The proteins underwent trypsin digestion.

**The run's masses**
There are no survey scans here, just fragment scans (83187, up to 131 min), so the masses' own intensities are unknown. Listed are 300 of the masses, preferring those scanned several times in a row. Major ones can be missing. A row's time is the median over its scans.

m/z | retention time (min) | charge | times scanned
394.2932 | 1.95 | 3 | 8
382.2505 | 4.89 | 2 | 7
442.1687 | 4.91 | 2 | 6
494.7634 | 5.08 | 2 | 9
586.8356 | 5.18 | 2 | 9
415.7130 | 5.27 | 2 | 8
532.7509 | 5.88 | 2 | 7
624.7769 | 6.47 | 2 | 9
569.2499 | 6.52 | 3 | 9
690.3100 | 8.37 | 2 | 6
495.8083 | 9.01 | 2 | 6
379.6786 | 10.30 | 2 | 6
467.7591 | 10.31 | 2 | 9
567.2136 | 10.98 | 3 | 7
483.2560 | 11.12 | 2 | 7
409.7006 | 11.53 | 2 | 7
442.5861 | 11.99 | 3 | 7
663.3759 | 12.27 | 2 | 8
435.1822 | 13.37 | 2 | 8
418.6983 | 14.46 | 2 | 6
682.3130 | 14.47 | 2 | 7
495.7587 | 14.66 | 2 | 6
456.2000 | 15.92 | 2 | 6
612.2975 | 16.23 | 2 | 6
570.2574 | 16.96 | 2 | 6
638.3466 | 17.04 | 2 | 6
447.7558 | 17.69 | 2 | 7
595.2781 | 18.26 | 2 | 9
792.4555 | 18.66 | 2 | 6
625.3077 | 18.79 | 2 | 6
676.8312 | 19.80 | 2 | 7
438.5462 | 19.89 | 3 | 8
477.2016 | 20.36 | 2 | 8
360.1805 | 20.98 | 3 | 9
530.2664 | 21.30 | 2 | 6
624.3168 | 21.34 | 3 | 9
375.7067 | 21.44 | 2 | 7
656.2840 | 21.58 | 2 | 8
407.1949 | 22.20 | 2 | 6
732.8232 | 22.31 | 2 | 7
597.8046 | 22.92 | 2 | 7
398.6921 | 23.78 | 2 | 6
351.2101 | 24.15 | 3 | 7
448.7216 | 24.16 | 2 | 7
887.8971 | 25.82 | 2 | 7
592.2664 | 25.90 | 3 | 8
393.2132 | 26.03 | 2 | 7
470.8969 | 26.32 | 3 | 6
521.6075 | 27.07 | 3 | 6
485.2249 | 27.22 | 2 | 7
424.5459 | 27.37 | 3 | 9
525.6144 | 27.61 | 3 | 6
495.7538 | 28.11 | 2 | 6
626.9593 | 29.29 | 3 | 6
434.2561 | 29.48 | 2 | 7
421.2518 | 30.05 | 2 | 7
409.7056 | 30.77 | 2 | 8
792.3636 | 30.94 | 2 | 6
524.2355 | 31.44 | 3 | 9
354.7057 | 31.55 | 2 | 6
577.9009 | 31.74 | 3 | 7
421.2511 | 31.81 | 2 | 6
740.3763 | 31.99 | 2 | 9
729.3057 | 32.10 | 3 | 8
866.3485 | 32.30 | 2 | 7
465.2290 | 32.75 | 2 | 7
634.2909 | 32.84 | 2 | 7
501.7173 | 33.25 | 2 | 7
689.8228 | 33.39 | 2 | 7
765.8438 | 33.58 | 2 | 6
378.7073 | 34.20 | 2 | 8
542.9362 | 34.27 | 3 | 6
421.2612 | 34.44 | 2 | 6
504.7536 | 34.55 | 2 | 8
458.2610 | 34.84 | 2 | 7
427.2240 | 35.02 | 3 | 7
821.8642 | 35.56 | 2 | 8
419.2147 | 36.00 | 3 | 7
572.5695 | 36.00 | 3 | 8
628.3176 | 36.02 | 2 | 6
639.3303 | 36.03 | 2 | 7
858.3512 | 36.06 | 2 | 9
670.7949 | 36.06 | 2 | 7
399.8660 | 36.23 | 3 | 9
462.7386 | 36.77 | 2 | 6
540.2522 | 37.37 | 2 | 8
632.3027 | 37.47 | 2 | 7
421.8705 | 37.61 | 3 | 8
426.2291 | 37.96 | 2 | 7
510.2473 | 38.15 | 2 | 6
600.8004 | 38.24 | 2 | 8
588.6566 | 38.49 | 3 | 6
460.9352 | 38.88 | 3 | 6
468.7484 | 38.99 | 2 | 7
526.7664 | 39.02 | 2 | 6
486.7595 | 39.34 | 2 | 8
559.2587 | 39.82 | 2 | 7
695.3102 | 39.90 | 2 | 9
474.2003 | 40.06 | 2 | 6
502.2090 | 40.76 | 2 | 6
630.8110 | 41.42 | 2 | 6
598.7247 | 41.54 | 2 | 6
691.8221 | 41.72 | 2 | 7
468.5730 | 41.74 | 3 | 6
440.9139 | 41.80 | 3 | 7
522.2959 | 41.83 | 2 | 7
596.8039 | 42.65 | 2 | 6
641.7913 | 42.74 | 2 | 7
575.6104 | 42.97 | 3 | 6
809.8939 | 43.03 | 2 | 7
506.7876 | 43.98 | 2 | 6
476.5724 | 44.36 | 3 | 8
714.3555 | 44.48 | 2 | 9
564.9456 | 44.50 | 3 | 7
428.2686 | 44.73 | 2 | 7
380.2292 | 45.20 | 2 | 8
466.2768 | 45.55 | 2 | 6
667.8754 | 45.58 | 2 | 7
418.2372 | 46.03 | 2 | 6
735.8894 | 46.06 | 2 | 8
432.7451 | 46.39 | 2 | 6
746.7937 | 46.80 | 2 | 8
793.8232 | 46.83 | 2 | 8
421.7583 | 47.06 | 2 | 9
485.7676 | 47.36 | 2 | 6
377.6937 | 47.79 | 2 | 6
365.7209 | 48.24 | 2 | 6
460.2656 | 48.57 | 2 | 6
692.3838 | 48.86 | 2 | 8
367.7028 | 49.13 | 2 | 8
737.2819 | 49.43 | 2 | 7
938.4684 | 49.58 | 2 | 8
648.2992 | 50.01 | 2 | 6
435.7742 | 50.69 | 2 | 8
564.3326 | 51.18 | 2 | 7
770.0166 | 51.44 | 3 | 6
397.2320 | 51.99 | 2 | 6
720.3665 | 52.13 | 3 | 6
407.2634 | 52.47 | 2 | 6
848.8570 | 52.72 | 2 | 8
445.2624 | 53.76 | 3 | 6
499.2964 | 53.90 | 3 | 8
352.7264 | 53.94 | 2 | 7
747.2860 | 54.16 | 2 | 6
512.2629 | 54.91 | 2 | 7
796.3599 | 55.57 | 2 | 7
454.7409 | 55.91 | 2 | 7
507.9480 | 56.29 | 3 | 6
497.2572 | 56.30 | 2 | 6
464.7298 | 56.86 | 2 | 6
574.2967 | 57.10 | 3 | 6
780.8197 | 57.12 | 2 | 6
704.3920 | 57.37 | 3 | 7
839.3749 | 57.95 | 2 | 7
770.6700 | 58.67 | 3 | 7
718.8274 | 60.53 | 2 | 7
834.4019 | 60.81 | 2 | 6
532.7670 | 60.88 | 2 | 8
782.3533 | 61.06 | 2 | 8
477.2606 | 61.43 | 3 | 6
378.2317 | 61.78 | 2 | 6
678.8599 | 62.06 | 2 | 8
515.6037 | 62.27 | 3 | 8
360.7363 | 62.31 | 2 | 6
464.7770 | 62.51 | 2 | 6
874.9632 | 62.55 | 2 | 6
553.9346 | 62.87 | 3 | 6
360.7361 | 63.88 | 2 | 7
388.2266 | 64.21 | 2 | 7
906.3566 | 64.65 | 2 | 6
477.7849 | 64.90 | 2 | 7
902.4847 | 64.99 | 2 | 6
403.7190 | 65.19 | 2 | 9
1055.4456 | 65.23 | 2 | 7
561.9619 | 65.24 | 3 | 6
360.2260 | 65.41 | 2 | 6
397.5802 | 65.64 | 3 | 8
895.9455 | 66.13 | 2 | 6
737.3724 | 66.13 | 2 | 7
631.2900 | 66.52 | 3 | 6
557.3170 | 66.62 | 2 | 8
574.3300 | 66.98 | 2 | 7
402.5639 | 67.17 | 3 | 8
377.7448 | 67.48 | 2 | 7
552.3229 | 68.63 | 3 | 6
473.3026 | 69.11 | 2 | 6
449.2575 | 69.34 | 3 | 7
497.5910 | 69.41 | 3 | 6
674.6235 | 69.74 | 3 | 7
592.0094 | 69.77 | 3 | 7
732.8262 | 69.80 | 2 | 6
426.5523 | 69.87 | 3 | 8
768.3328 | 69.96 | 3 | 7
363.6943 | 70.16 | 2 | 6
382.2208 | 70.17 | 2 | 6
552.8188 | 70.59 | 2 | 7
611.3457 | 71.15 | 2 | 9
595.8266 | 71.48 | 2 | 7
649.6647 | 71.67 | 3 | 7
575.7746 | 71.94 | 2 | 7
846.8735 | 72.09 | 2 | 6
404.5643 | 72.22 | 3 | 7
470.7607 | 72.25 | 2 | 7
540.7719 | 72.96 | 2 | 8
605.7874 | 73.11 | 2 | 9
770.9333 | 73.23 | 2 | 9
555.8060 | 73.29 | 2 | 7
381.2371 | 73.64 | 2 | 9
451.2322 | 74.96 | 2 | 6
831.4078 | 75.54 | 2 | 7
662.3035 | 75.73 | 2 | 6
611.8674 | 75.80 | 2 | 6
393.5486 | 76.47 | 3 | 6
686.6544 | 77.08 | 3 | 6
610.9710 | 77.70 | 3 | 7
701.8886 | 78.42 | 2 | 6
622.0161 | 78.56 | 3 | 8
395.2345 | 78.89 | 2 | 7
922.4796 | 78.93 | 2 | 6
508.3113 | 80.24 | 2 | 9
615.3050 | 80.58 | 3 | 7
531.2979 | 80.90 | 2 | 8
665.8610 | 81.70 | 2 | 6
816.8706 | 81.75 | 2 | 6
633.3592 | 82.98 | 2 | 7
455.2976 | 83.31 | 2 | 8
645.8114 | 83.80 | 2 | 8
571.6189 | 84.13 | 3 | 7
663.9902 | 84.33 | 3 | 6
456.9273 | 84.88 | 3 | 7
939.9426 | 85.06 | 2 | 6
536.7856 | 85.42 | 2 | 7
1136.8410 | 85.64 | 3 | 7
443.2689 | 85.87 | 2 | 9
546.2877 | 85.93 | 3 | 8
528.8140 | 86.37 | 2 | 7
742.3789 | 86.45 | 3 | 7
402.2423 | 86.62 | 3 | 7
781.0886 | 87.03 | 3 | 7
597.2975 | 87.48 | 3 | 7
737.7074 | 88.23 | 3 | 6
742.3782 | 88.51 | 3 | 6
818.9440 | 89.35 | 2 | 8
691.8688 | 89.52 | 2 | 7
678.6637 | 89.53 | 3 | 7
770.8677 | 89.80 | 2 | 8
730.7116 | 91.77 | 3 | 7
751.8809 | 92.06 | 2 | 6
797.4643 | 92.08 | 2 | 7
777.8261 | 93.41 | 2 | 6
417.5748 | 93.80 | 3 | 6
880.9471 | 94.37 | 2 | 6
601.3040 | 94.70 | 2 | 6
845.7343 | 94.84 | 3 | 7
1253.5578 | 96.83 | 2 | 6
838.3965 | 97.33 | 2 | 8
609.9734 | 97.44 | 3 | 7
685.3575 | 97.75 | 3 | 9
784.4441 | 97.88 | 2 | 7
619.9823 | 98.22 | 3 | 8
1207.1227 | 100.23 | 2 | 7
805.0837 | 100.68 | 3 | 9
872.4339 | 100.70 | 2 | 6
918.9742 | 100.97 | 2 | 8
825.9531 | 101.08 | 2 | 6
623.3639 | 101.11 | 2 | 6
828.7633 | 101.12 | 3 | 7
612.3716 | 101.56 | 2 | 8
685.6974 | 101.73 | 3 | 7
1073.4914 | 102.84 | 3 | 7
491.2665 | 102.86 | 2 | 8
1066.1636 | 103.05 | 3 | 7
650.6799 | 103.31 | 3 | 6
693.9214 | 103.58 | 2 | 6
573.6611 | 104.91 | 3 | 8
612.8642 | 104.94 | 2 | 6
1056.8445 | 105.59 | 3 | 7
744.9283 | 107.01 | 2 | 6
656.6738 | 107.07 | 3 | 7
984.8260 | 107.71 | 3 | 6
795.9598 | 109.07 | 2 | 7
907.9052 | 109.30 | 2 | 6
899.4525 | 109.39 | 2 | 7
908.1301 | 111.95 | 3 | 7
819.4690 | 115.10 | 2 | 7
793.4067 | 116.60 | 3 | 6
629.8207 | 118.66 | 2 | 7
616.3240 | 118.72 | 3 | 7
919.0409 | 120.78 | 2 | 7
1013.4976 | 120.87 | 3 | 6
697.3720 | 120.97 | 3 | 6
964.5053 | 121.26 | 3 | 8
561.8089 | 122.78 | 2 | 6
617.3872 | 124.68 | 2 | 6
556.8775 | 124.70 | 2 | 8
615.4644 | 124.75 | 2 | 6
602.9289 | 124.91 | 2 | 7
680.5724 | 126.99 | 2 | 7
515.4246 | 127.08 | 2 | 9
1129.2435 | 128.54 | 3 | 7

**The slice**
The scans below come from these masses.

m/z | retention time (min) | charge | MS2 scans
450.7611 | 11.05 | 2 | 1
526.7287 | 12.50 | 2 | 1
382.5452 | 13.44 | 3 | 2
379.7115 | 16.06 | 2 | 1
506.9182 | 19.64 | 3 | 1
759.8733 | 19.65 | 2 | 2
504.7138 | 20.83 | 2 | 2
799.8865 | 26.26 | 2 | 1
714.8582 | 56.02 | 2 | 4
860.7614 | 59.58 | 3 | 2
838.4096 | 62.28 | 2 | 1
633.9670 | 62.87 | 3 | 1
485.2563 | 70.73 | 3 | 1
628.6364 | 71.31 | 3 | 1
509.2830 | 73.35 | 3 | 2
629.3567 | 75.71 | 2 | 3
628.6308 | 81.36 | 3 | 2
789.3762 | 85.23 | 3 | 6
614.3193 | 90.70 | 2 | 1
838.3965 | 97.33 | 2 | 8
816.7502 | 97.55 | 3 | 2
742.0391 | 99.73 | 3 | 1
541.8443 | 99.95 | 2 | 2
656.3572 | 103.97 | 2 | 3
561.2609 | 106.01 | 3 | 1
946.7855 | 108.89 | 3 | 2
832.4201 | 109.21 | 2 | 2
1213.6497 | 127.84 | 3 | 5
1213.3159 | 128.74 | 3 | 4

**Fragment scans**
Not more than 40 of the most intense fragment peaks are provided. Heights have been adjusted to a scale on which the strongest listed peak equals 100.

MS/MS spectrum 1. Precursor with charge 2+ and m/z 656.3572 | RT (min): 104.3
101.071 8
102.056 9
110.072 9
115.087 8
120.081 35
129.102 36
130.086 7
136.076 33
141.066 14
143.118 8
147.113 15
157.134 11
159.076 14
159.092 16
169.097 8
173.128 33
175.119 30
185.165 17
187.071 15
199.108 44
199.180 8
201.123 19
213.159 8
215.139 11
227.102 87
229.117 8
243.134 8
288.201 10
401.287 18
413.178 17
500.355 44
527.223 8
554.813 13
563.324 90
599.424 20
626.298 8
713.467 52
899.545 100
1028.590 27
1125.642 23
Labelled peaks: y1 +R (175.12) | y2 +L (288.20) | y3 +L (401.29) | y4 +V (500.36) | y5 +V (599.42) | y6 +N (713.47) | y7 +W (899.55) | y8 +E (1028.59) | y9 +P (1125.64) | y9²⁺ (563.32) | b2 +AD (187.07) | y9-NH3²⁺ (554.81) | a2 (159.08) | internal VL-CO (185.17) | internal PE-CO (199.11) | internal VL (213.16) | internal PE (227.10) | internal PEWN (527.22) | internal PEWNV (626.30) | Imm-E (102.06) | Imm-W (159.09)
ID: ADPEWNVVLLR (firm, 99%)

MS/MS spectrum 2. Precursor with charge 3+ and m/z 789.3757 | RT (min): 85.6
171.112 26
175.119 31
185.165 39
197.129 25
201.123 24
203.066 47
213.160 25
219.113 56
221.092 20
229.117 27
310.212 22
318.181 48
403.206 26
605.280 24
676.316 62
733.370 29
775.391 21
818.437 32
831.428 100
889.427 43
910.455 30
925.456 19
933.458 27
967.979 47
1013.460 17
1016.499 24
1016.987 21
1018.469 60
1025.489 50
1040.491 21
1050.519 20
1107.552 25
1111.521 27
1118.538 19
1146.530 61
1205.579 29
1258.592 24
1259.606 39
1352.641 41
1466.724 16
Labelled peaks: no assignments
ID: none found

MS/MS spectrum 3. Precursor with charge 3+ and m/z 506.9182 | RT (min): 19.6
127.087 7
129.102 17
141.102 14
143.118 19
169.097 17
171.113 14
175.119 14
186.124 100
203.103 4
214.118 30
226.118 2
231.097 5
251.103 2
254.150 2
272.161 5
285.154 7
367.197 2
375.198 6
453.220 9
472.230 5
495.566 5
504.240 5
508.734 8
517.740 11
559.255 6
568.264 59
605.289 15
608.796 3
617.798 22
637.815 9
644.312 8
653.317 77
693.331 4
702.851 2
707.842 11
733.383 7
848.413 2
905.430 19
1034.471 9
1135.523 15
Labelled peaks: y1 +R (175.12) | y3 +AE (375.20) | y4 +E (504.24) | y5 +T (605.29) | y6 +K (733.38) | y6²⁺ (367.20) | y7 +D (848.41) | y8 +G (905.43) | y8²⁺ (453.22) | y9 +E (1034.47) | y9²⁺ (517.74) | y10 +T (1135.52) | y10²⁺ (568.26) | y11²⁺ +V (617.80) | y12²⁺ +A (653.32) | y13²⁺ +V (702.85) | b2 +NV (214.12) | b3 +A (285.15) | y9-H2O²⁺ (508.73) | y10-H2O²⁺ (559.26) | y11-H2O²⁺ (608.80) | y12-H2O²⁺ (644.31) | a2 (186.12) | internal VA-CO (143.12) | internal VA (171.11) | internal TE-CO (203.10) | internal TE (231.10) | internal AVT-H2O (254.15) | internal AVT (272.16)
ID: NVAVTEGDKTEAER (firm, 99%)

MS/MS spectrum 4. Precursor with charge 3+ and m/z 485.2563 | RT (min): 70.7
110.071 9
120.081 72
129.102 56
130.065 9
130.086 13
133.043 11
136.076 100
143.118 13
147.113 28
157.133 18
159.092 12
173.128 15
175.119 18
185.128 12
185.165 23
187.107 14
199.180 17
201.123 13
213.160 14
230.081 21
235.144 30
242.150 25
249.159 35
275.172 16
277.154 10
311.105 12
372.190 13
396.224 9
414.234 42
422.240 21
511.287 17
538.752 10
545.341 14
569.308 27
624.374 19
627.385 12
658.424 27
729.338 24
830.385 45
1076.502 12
Labelled peaks: y1 +K (147.11) | y3 +GA (275.17) | y4 +F (422.24) | y5 +F (569.31) | y6 +C(+57.02) (729.34) | y7 +T (830.39) | b4 (414.23) | b5 +P (511.29) | b6 +I (624.37) | y1-H2O (129.10) | y1-NH3 (130.09) | y2-NH3 (201.12) | b4-H2O (396.22) | Imm-F (120.08) | Imm-C(cam) (133.04)
ID: KPSTPITC(+57.02)FFGAK (firm, 99%)

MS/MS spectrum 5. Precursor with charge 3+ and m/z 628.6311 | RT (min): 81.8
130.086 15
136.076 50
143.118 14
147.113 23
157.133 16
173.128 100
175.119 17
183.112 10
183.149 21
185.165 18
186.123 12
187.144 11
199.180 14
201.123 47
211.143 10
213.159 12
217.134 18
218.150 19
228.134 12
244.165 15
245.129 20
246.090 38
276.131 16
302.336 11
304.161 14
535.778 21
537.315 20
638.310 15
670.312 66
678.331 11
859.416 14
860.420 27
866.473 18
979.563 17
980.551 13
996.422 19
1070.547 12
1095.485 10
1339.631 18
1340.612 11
Labelled peaks: y1 +K (147.11) | y2 +A (218.15) | y9 (996.42) | y10 +V (1095.49) | y12 +PF (1339.63) | y12²⁺ (670.31) | b2 +SL (201.12) | y1-NH3 (130.09) | y12-CH4SO²⁺ (638.31) | b2-H2O (183.11) | a2 (173.13)
ID: SLMNVPFVTGDKDM(+15.99)DAK (good, 90%)

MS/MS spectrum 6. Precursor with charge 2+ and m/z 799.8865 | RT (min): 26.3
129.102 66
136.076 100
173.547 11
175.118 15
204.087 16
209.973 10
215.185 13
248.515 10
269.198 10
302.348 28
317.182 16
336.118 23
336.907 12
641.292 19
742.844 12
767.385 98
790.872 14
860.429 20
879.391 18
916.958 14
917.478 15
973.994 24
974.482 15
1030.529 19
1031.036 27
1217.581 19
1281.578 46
Labelled peaks: y1 +R (175.12) | y9 (879.39) | b3 +KST (317.18) | b13 (1281.58) | b13²⁺ (641.29) | b13-CH4SO (1217.58) | prec-CH4SO²⁺ (767.39) | prec-NH3²⁺ (790.87) | Imm-Y (136.08)
ID: KSTPYAAGM(+15.99)AAESAAR picked at isotope +1 (fair, 80%)

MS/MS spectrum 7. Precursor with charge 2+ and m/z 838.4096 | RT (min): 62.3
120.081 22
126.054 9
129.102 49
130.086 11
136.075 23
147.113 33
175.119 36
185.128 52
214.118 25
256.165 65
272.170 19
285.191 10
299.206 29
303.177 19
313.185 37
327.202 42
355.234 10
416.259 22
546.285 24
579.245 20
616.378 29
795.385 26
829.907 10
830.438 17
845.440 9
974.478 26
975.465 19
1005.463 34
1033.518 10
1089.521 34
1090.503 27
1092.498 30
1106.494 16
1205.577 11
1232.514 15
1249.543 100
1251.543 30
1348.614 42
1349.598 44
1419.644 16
Labelled peaks: y1 +R (175.12) | y2 +Q (303.18) | y3 +I (416.26) | y5 +SI (616.38) | y7 +ND (845.44) | y8 +E (974.48) | y9 +D (1089.52) | y10 +C(+57.02) (1249.54) | y11 +V (1348.61) | y12 +A (1419.64) | b2 +IA (185.13) | b3 +A (256.17) | b4 +A (327.20) | y10-NH3 (1232.51) | a4 (299.21) | internal AAA (214.12) | internal AAAV (313.19) | internal IIQ (355.23)
ID: IAAAVC(+57.02)DENDSIIQR picked at isotope +1 (firm, 99%)

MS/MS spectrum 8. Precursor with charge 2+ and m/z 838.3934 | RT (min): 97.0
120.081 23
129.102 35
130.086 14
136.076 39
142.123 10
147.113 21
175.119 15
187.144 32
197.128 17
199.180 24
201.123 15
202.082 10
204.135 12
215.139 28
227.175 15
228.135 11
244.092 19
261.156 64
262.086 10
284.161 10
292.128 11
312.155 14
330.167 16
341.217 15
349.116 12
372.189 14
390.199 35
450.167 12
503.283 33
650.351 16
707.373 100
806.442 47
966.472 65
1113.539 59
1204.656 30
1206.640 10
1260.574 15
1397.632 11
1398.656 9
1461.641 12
Labelled peaks: y1 +K (147.11) | y2 +G (204.14) | y3 +G (261.16) | y4 +E (390.20) | y5 +L (503.28) | y6 +F (650.35) | y7 +G (707.37) | y8 +V (806.44) | y9 +C(+57.02) (966.47) | y10 +F (1113.54) | y11 +M(+15.99) (1260.57) | y13 +SN (1461.64) | b2 +IT (215.14) | y1-H2O (129.10) | y1-NH3 (130.09) | y4-H2O (372.19) | b2-H2O (197.13) | b3-H2O (284.16) | b12-H2O (1397.63) | a2 (187.14) | internal SN (202.08) | internal EGG (244.09) | internal NM(+15.99) (262.09) | internal SNM(+15.99) (349.12) | internal TSNM(+15.99) (450.17) | Imm-F (120.08)
ID: ITSNM(+15.99)FC(+57.02)VGFLEGGK (tentative, 60%) or ITNSM(+15.99)FC(+57.02)VGFLEGGK (speculative, 35%)
Another sequence also explains some of the peaks.

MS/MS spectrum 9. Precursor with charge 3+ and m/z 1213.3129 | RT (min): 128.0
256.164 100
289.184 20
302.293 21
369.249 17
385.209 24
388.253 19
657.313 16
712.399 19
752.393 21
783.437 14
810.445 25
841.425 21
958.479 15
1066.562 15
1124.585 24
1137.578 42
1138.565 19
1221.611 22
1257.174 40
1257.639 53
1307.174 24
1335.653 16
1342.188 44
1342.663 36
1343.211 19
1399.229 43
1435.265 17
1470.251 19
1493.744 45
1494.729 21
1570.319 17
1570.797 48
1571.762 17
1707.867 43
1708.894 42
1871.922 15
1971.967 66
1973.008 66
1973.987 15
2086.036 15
Labelled peaks: y3 +AAK (289.18) | y4 +V (388.25) | y8 (810.45) | y10 +QQ (1066.56) | y11 +A (1137.58) | y14 +EN(+0.98)L (1494.73) | y16 +TI (1708.89) | y17 +Y (1871.92) | y18 +T (1973.01) | y19 +I (2086.04) | y25²⁺ (1257.64) | y26²⁺ +V (1307.17) | y28²⁺ +LA (1399.23) | y30²⁺ +AA (1470.25) | y33²⁺ +GGS (1570.80) | b3 +IAA (256.16) | b4 +L (369.25) | b10 (841.43) | b9-H2O (752.39) | internal AALE (385.21)
ID: IAALEGGSAALAVASGAAAITYTIEN(+0.98)LAQQGDHIVAAK (fair, 75%)

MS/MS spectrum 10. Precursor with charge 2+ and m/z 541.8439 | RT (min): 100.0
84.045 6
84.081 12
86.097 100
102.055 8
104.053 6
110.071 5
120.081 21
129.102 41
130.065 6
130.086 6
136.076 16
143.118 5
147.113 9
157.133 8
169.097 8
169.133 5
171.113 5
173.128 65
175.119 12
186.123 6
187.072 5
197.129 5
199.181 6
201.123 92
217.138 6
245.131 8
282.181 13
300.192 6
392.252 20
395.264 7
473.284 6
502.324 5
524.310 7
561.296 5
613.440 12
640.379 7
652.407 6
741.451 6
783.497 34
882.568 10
Labelled peaks: no assignments
ID: not identified

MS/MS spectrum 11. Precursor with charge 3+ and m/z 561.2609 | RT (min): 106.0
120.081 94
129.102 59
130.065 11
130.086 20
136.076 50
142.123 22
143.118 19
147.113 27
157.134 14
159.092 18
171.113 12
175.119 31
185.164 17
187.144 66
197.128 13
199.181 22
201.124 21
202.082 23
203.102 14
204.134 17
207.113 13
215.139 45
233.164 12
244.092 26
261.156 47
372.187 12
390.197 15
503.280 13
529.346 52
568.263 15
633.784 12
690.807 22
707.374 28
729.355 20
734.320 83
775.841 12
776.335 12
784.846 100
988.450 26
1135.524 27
Labelled peaks: no assignments
ID: no peptide assigned

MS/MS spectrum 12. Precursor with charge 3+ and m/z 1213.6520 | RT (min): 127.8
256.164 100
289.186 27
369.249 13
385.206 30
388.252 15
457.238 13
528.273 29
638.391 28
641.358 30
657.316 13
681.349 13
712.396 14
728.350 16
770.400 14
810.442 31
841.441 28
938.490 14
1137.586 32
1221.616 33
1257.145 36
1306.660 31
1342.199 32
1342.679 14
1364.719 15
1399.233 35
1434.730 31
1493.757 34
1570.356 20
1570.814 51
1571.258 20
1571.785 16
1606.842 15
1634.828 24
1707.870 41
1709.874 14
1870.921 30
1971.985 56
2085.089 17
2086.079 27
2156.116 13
Labelled peaks: y3 +AAK (289.19) | y4 +V (388.25) | y6 +HI (638.39) | y8 +GD (810.44) | y9 +Q (938.49) | y11 +AQ (1137.59) | y13 +NL (1364.72) | y14 +E (1493.76) | y15 +I (1606.84) | y16 +T (1707.87) | y18 +TY (1971.99) | y19 +I (2085.09) | y20 +A (2156.12) | y24²⁺ (1221.62) | y25²⁺ +A (1257.15) | y26²⁺ +V (1306.66) | y27²⁺ +A (1342.20) | y34²⁺ (1634.83) | b3 +IAA (256.16) | b4 +L (369.25) | b9 (770.40) | b10 +A (841.44) | b8-H2O (681.35) | internal AALE (385.21) | y19 13C (2086.08)
ID: IAALEGGSAALAVASGAAAITYTIENLAQQGDHIVAAK picked at isotope +2 (firm, 99%)

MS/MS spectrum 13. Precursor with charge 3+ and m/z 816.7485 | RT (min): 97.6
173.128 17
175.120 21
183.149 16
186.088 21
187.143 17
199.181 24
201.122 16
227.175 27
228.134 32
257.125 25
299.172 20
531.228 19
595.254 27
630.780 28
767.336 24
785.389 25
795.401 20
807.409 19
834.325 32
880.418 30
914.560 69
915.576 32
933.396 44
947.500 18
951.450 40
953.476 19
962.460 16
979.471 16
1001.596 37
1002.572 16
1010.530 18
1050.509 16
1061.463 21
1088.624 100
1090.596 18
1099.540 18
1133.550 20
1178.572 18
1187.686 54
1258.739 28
Labelled peaks: y8 (914.56) | y9 +S (1001.60) | y10 +S (1088.62) | y11 +V (1187.69) | y12 +A (1258.74) | b8 (834.33) | b9 +V (933.40) | b10 +Q (1061.46) | b10²⁺ (531.23) | b11²⁺ +Q (595.25) | b12²⁺ +A (630.78) | b15²⁺ +VSS (767.34) | internal LL-CO (199.18) | internal LL (227.18) | internal VQ (228.13) | internal QQ (257.13) | internal AVQ (299.17)
ID: GDDKAM(+15.99)EAVQQAVSSPLLETTIK picked at isotope +1 (good, 90%)

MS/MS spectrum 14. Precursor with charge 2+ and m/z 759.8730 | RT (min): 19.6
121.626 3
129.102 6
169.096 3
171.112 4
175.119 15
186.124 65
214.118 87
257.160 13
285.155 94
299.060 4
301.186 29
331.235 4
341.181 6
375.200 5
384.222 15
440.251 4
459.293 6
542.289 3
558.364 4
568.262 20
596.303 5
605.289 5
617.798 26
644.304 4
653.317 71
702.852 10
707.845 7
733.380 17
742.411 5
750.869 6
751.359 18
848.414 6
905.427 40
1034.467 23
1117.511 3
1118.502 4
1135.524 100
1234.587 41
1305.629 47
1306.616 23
The same neutral mass as scan 3, at another charge and at about the same time. The peaks in common include scan 3's y7, y8, y9, y10, y10²⁺, y11²⁺, y12²⁺ and y13²⁺.
Labelled peaks: y1 +R (175.12) | y3 +AE (375.20) | y5 +TE (605.29) | y6 +K (733.38) | y7 +D (848.41) | y8 +G (905.43) | y9 +E (1034.47) | y10 +T (1135.52) | y10²⁺ (568.26) | y11 +V (1234.59) | y11²⁺ (617.80) | y12 +A (1305.63) | y12²⁺ (653.32) | y13²⁺ +V (702.85) | b2 +NV (214.12) | b3 +A (285.16) | b4 +V (384.22) | y10-H2O (1117.51) | y10-NH3 (1118.50) | y12-H2O²⁺ (644.30) | b6-H2O (596.30) | a2 (186.12) | a3 (257.16) | prec-H2O²⁺ (750.87) | prec-NH3²⁺ (751.36) | internal VA (171.11)
ID: NVAVTEGDKTEAER (firm, 99%)

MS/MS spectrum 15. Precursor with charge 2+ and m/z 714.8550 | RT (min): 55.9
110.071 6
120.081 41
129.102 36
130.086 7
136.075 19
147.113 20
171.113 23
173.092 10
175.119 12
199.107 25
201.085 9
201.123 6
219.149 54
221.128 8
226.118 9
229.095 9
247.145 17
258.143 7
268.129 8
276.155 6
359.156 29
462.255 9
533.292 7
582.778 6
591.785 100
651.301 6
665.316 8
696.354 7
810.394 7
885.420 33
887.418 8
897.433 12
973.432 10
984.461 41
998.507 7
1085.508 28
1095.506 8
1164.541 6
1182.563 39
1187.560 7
Labelled peaks: y1 +K (147.11) | y2 +E (276.16) | y4 +SV (462.26) | y5 +A (533.29) | y6 +Y (696.35) | y7 +N (810.39) | y8 +S (897.43) | y9 +S (984.46) | y10 +T (1085.51) | y11 +P (1182.56) | y11²⁺ (591.79) | y12²⁺ +F (665.32) | b2 +VF (247.15) | y1-H2O (129.10) | y1-NH3 (130.09) | y2-H2O (258.14) | y11-H2O (1164.54) | y11-H2O²⁺ (582.78) | a2 (219.15) | internal PT-CO (171.11) | internal PT (199.11) | Imm-F (120.08) | Imm-Y (136.08)
ID: VFPTSSNYASVEK (firm, 99%)

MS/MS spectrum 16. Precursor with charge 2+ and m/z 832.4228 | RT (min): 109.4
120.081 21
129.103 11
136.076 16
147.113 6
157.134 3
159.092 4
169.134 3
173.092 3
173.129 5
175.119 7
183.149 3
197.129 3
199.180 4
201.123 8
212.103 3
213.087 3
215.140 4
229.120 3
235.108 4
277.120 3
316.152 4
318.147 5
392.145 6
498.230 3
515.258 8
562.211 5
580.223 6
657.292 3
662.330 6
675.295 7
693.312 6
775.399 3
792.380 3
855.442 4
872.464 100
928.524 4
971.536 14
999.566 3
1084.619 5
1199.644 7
Labelled peaks: y1 +R (175.12) | y4 +PNE (515.26) | y5 +F (662.33) | y7 +PI (872.46) | y8 +V (971.54) | y9 +L (1084.62) | y10 +D (1199.64) | b5 (580.22) | b6 +L (693.31) | b7 +V (792.38) | y4-NH3 (498.23) | y7-NH3 (855.44) | b3-H2O (318.15) | b5-H2O (562.21) | b6-H2O (675.30) | internal VP-CO (169.13) | internal VP (197.13) | internal DL-CO (201.12) | internal PN (212.10) | internal DL (229.12) | internal SF (235.11) | internal FE (277.12) | internal FED (392.15) | Imm-F (120.08)
ID: TSFEDLVPIFPNER (firm, 99%)

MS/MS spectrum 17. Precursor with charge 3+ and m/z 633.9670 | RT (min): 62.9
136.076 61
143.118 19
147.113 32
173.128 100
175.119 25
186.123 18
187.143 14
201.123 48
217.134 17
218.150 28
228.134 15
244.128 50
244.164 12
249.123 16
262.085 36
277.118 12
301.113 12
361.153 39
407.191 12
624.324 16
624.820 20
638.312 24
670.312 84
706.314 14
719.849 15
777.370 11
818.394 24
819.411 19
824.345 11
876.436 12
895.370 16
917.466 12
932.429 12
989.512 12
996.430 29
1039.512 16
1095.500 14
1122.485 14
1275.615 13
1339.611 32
Compared with scan 5, this peptide measures about 16.01 Da heavier. Recurring here: that scan's b2, y1, y2, y9, y10, y12 and y12²⁺.
Labelled peaks: y1 +K (147.11) | y2 +A (218.15) | y8 (895.37) | y9 +T (996.43) | y10 +V (1095.50) | y12 +PF (1339.61) | y12²⁺ (670.31) | y13²⁺ +V (719.85) | b2 +SL (201.12) | y6-NH3 (706.31) | y9-CH4SO (932.43) | y12-CH4SO (1275.62) | y12-CH4SO²⁺ (638.31) | a2 (173.13) | internal DK (244.13) | internal M(+15.99)N (262.09) | internal M(+15.99)NV (361.15)
ID: SLM(+15.99)NVPFVTGDKDM(+15.99)DAK (firm, 99%)

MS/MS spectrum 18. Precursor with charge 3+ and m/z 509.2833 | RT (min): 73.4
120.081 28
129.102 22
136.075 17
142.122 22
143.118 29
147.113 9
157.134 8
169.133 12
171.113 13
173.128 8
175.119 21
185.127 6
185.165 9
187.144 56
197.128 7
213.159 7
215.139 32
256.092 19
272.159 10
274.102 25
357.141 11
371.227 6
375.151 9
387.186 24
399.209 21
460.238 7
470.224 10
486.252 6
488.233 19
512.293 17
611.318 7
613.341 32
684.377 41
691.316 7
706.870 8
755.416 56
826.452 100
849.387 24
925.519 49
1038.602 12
Labelled peaks: y1 +R (175.12) | y3 +SH (399.21) | y4 +L (512.29) | y5 +T (613.34) | y6 +A (684.38) | y7 +A (755.42) | y8 +A (826.45) | y9 +V (925.52) | y10 +L (1038.60) | y14²⁺ (706.87) | b2 +IT (215.14) | b5 +DSA (488.23) | b2-H2O (197.13) | b5-H2O (470.22) | a2 (187.14) | a5 (460.24) | internal VA-CO (143.12) | internal AL-CO (157.13) | internal VA (171.11) | internal AL (185.13) | internal LV-CO (185.17) | internal LV (213.16) | internal DSA-H2O (256.09) | internal SAL (272.16) | internal DSA (274.10) | internal SALV (371.23) | internal TDSA (375.15) | internal DSAL (387.19)
ID: ITDSALVAAATLSHR (firm, 99%)

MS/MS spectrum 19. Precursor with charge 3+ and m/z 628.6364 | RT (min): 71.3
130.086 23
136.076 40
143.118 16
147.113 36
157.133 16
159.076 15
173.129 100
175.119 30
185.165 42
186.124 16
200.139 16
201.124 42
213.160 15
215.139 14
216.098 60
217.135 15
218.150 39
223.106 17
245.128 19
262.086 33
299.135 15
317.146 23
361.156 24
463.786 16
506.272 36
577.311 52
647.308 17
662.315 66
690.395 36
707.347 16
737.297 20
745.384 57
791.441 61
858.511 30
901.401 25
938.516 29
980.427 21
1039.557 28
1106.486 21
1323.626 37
Same precursor as scan 5, but 11 min earlier. A modification may sit on another residue here, which would move the fragments between the two sites. Shared peaks include scan 5's b2, y1 and y2.
Labelled peaks: y1 +K (147.11) | y2 +A (218.15) | y9 (980.43) | y12 +PFV (1323.63) | y12²⁺ (662.32) | b2 +SL (201.12) | y1-NH3 (130.09) | y2-H2O (200.14) | a2 (173.13) | internal M(+15.99)NV (361.16)
ID: SLM(+15.99)NVPFVTGDKDMDAK (good, 90%)

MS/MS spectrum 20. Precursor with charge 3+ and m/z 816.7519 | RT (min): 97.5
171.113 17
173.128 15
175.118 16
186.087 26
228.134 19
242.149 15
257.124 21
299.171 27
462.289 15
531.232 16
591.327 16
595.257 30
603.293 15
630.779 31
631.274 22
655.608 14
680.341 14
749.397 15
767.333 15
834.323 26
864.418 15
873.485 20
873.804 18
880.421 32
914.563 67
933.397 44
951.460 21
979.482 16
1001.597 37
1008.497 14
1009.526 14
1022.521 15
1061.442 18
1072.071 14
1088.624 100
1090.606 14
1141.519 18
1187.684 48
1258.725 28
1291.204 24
Labelled peaks: y4 (462.29) | y5 +E (591.33) | y8 +PLL (914.56) | y9 +S (1001.60) | y10 +S (1088.62) | y11 +V (1187.68) | y12 +A (1258.73) | b8 (834.32) | b9 +V (933.40) | b10 +Q (1061.44) | b10²⁺ (531.23) | b11²⁺ +Q (595.26) | b12²⁺ +A (630.78) | b15²⁺ +VSS (767.33) | y14-NH3²⁺ (749.40) | y20-NH3²⁺ (1072.07) | internal AV (171.11) | internal VQ (228.13) | internal QQ (257.12) | internal AVQ (299.17)
ID: GDDKAM(+15.99)EAVQQAVSSPLLETTIK picked at isotope +1 (good, 90%)

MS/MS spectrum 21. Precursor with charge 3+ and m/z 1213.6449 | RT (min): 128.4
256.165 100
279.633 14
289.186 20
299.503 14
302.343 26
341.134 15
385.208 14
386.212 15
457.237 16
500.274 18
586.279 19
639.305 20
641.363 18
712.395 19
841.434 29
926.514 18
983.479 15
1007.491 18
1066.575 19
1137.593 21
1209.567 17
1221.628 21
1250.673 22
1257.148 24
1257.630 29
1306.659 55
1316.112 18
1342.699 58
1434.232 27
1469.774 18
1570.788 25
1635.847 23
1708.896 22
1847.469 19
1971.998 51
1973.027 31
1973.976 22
Labelled peaks: y3 +AAK (289.19) | y11 (1137.59) | y12 +L (1250.67) | y18 (1972.00) | y24²⁺ (1221.63) | y25²⁺ +A (1257.15) | y30²⁺ (1469.77) | b3 +IAA (256.17) | b10 (841.43) | internal AALE (385.21)
ID: IAALEGGSAALAVASGAAAITYTIENLAQQGDHIVAAK picked at isotope +2 (good, 85%)

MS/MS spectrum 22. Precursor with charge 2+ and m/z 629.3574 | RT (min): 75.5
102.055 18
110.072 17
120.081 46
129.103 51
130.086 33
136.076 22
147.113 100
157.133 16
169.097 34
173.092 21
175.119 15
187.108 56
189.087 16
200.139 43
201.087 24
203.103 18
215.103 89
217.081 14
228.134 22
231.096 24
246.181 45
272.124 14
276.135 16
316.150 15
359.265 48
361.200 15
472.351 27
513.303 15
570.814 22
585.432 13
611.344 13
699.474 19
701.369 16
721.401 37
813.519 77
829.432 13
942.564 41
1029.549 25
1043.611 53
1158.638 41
Labelled peaks: y1 +K (147.11) | y2 +V (246.18) | y3 +L (359.27) | y4 +L (472.35) | y5 +L (585.43) | y6 +N (699.47) | y7 +N (813.52) | y8 +E (942.56) | y9 +T (1043.61) | y10 +D (1158.64) | b2 +VD (215.10) | b3 +T (316.15) | y1-H2O (129.10) | y1-NH3 (130.09) | y9-H2O²⁺ (513.30) | y10-H2O²⁺ (570.81) | a2 (187.11) | internal DT-CO (189.09) | internal NL-CO (200.14) | internal TE-CO (203.10) | internal DT (217.08) | internal NL (228.13) | internal TE (231.10) | Imm-E (102.06)
ID: VDTENNLLLVK (firm, 99%)

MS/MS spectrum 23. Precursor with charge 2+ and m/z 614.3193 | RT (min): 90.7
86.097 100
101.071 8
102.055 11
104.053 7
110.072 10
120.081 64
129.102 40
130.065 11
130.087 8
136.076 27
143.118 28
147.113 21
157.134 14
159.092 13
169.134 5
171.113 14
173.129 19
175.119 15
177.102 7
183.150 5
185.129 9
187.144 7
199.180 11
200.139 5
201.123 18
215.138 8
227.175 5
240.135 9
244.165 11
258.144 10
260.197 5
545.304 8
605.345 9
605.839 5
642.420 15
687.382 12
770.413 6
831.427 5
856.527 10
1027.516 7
Labelled peaks: y1 +K (147.11) | y6 (770.41) | y9 +DAA (1027.52) | b2 +VT (201.12) | y1-H2O (129.10) | y1-NH3 (130.09) | y2-H2O (258.14) | a2 (173.13) | internal AI-CO (157.13) | internal AI (185.13) | Imm-L/I (86.10) | Imm-E (102.06) | Imm-F (120.08)
ID: VTDAAISFFEK (tentative, 45%)

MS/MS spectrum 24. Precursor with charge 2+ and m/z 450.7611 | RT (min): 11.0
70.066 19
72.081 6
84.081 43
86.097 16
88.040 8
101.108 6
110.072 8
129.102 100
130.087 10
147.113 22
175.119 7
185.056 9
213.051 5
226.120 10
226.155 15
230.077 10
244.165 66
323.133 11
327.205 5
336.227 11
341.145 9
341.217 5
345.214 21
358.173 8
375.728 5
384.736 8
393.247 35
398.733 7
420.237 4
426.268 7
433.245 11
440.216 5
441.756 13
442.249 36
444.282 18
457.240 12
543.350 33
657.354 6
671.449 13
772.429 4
Labelled peaks: y1 +K (147.11) | y2 +P (244.17) | b2 +KP (226.16) | b6 (657.35) | y1-H2O (129.10) | y1-NH3 (130.09) | a1 (101.11) | prec-H2O²⁺ (441.76) | prec-NH3²⁺ (442.25) | internal PKT (327.21) | Imm-P (70.07) | Imm-K-NH3 (84.08) | Imm-D (88.04)
ID: KPKTDSPK (tentative, 60%) or KKPSDPTK (speculative, 5%)
Another sequence also explains some of the peaks.

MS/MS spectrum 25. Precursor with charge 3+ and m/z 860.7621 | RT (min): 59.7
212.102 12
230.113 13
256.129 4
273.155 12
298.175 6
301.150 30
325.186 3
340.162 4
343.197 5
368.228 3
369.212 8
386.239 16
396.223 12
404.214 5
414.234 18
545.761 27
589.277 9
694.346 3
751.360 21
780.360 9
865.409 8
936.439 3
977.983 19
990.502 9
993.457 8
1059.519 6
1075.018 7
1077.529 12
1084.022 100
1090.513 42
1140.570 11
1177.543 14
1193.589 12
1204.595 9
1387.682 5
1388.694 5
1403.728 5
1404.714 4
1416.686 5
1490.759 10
Labelled peaks: no assignments
ID: not identified

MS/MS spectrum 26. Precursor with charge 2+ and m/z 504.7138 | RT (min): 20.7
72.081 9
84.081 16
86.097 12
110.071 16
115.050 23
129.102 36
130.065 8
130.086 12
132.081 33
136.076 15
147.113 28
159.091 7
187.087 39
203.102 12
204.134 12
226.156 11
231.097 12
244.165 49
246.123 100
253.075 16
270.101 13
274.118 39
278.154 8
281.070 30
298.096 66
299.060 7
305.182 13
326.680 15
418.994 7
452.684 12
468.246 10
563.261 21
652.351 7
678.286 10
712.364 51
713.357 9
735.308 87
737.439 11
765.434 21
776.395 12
Labelled peaks: y1 +K (147.11) | y5 (563.26) | y6 +D (678.29) | y7 +G (735.31) | b2 +SW (274.12) | y1-H2O (129.10) | y1-NH3 (130.09) | y8-NH3²⁺ (452.68) | a2 (246.12) | Imm-K-NH3 (84.08) | Imm-W (159.09)
ID: SWGDGC(+57.02)AQK (firm, 99%)

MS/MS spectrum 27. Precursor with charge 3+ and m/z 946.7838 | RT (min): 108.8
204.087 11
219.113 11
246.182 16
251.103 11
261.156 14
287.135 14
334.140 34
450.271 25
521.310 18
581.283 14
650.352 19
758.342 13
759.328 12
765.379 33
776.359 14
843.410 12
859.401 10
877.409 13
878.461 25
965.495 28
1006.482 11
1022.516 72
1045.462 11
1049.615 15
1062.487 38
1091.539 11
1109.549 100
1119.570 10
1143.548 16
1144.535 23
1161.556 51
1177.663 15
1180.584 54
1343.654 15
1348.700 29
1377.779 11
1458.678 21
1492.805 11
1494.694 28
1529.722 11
Labelled peaks: y2 +VK (246.18) | y4 +GF (450.27) | y5 +A (521.31) | y5²⁺ (261.16) | y6 +E (650.35) | y7 +D (765.38) | y8 +L (878.46) | y9 +S (965.50) | y10 +G (1022.52) | y11 +S (1109.55) | y12 +A (1180.58) | y13 +Y (1343.65) | y14 +D (1458.68) | y15 +A (1529.72) | b7 (776.36) | b8 +T (877.41) | b10 +GQ (1062.49) | b11 +V (1161.56) | b14 +FAD (1494.69) | y11-H2O (1091.54) | b7-H2O (758.34) | b7-NH3 (759.33) | b8-H2O (859.40) | b10-NH3 (1045.46) | b11-H2O (1143.55) | b11-NH3 (1144.54) | internal FA (219.11) | internal TGQ (287.14) | internal FAD (334.14)
ID: EGLAQNYTGQVFADYASGSLDEAGFVK picked at isotope +1 (firm, 99%)

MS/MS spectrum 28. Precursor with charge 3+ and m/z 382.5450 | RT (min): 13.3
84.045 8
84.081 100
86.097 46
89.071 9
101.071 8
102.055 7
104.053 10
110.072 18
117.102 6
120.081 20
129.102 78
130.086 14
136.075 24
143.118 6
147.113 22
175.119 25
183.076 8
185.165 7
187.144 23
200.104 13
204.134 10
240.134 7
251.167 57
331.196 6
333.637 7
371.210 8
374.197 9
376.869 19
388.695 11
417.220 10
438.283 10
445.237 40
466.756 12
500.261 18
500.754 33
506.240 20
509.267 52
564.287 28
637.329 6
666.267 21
Labelled peaks: y1 +R (175.12) | y4²⁺ +IGR (251.17) | y6²⁺ +C(+57.02)D (388.70) | y7²⁺ +I (445.24) | y8²⁺ +Q (509.27) | y8-H2O²⁺ (500.26) | y8-NH3²⁺ (500.75) | b2-NH3 (240.13) | b2-H2O²⁺ (120.08) | prec-NH3³⁺ (376.87) | Imm-Q-NH3 (84.05) | Imm-K-NH3 (84.08) | Imm-L/I (86.10) | Imm-Q (101.07)
ID: KQIC(+57.02)DIGRR (firm, 99%)

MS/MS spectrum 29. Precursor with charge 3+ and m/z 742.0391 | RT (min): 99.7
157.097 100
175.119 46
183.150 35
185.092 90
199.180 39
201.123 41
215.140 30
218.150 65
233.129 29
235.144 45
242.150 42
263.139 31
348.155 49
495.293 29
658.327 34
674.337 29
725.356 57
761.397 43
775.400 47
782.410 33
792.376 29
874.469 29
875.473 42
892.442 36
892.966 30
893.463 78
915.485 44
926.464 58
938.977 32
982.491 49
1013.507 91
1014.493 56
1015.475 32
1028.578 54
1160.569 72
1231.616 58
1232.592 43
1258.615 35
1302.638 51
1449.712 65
Labelled peaks: y2 +AK (218.15) | y7 (782.41) | y9 +GS (926.46) | y10 +S (1013.51) | y11 +F (1160.57) | y12 +A (1231.62) | y13 +A (1302.64) | y14 +F (1449.71) | y14²⁺ (725.36) | y19²⁺ (938.98) | b2 +SP (185.09) | b3 +Y (348.16) | b8 (775.40) | y2-NH3 (201.12) | b7-H2O (658.33) | a2 (157.10) | internal GAL (242.15)
ID: SPYSGALVFAAFSGSHQDAIAK (good, 90%)

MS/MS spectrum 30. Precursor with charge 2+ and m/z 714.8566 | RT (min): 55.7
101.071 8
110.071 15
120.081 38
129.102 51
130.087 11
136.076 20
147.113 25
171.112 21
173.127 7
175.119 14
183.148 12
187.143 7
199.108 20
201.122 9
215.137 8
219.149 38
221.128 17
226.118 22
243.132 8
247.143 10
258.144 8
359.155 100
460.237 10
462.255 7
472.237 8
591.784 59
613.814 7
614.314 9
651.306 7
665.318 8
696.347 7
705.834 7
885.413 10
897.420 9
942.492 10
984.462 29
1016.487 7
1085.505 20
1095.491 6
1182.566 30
The same precursor as scan 15 and at about the same time. Recurring here: that scan's y4, y6, y8, y9, y10, y11, y11²⁺ and y12²⁺.
Labelled peaks: y1 +K (147.11) | y4 +SVE (462.26) | y6 +YA (696.35) | y8 +SN (897.42) | y9 +S (984.46) | y10 +T (1085.51) | y11 +P (1182.57) | y11²⁺ (591.78) | y12²⁺ +F (665.32) | b2 +VF (247.14) | y1-H2O (129.10) | y1-NH3 (130.09) | y2-H2O (258.14) | a2 (219.15) | internal PT-CO (171.11) | internal PT (199.11) | Imm-F (120.08) | Imm-Y (136.08)
ID: VFPTSSNYASVEK (firm, 99%)

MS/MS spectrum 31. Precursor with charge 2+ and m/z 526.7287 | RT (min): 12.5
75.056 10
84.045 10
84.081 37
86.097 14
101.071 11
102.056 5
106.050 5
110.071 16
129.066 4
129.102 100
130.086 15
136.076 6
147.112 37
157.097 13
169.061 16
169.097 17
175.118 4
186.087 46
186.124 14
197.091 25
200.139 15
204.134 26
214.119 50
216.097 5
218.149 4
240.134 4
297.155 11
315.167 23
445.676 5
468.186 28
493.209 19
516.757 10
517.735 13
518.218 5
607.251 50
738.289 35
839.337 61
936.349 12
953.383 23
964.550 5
Labelled peaks: y1 +K (147.11) | y2 +G (204.13) | y4 +C(+57.02)E (493.21) | y5 +N (607.25) | y6 +M (738.29) | y7 +T (839.34) | y8 +N (953.38) | b2 +VN (214.12) | b3 +T (315.17) | y1-H2O (129.10) | y1-NH3 (130.09) | y8-NH3 (936.35) | y8-H2O²⁺ (468.19) | b2-NH3 (197.09) | b3-H2O (297.16) | a2 (186.12) | prec-NH3²⁺ (518.22) | internal NT (216.10) | Imm-E-H2O (84.05) | Imm-K-NH3 (84.08) | Imm-E (102.06)
ID: VNTMNC(+57.02)EGK (firm, 99%)

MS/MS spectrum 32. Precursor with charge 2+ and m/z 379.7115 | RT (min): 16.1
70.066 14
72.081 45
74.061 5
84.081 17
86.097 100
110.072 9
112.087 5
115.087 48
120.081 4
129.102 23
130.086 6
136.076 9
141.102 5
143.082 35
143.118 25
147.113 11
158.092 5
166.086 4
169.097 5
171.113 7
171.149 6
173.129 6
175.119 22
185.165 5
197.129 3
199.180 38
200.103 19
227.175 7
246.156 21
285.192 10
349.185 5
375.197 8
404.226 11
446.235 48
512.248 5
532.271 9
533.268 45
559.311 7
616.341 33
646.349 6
Labelled peaks: y1 +R (175.12) | y2 +A (246.16) | y3 +E (375.20) | y4 +A (446.24) | y6 +GI (616.34) | b2 +AA (143.08) | b3 +G (200.10) | y1-NH3 (158.09) | a2 (115.09) | internal GI-CO (143.12) | internal GI (171.11) | Imm-L/I (86.10) | Imm-R-NH3 (112.09)
ID: AAGIAEAR (firm, 99%)

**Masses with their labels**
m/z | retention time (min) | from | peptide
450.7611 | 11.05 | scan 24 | KPKTDSPK (uncertain)
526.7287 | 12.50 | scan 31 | VNTMNC(+57.02)EGK
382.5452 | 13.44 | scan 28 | KQIC(+57.02)DIGRR
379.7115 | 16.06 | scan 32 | AAGIAEAR
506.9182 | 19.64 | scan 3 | NVAVTEGDKTEAER
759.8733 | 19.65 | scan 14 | NVAVTEGDKTEAER
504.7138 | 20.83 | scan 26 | SWGDGC(+57.02)AQK
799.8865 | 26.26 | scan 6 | KSTPYAAGM(+15.99)AAESAAR picked at isotope +1 (uncertain)
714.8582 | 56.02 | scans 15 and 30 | VFPTSSNYASVEK
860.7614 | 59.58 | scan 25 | unassigned
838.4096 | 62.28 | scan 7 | IAAAVC(+57.02)DENDSIIQR picked at isotope +1
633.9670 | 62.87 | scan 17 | SLM(+15.99)NVPFVTGDKDM(+15.99)DAK
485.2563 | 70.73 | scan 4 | KPSTPITC(+57.02)FFGAK
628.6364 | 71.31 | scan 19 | SLM(+15.99)NVPFVTGDKDMDAK
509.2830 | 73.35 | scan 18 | ITDSALVAAATLSHR
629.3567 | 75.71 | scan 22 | VDTENNLLLVK
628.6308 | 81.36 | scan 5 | SLMNVPFVTGDKDM(+15.99)DAK
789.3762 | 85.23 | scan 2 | unassigned
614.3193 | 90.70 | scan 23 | VTDAAISFFEK (only a guess)
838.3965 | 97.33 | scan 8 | ITSNM(+15.99)FC(+57.02)VGFLEGGK (uncertain)
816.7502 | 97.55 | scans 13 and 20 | GDDKAM(+15.99)EAVQQAVSSPLLETTIK picked at isotope +1
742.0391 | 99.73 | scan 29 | SPYSGALVFAAFSGSHQDAIAK
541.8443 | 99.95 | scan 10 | unassigned
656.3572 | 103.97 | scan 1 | ADPEWNVVLLR
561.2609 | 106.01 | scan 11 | unassigned
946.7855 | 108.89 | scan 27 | EGLAQNYTGQVFADYASGSLDEAGFVK picked at isotope +1
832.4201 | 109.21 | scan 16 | TSFEDLVPIFPNER
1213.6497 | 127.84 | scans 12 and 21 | IAALEGGSAALAVASGAAAITYTIENLAQQGDHIVAAK picked at isotope +2
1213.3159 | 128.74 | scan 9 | IAALEGGSAALAVASGAAAITYTIEN(+0.98)LAQQGDHIVAAK (uncertain)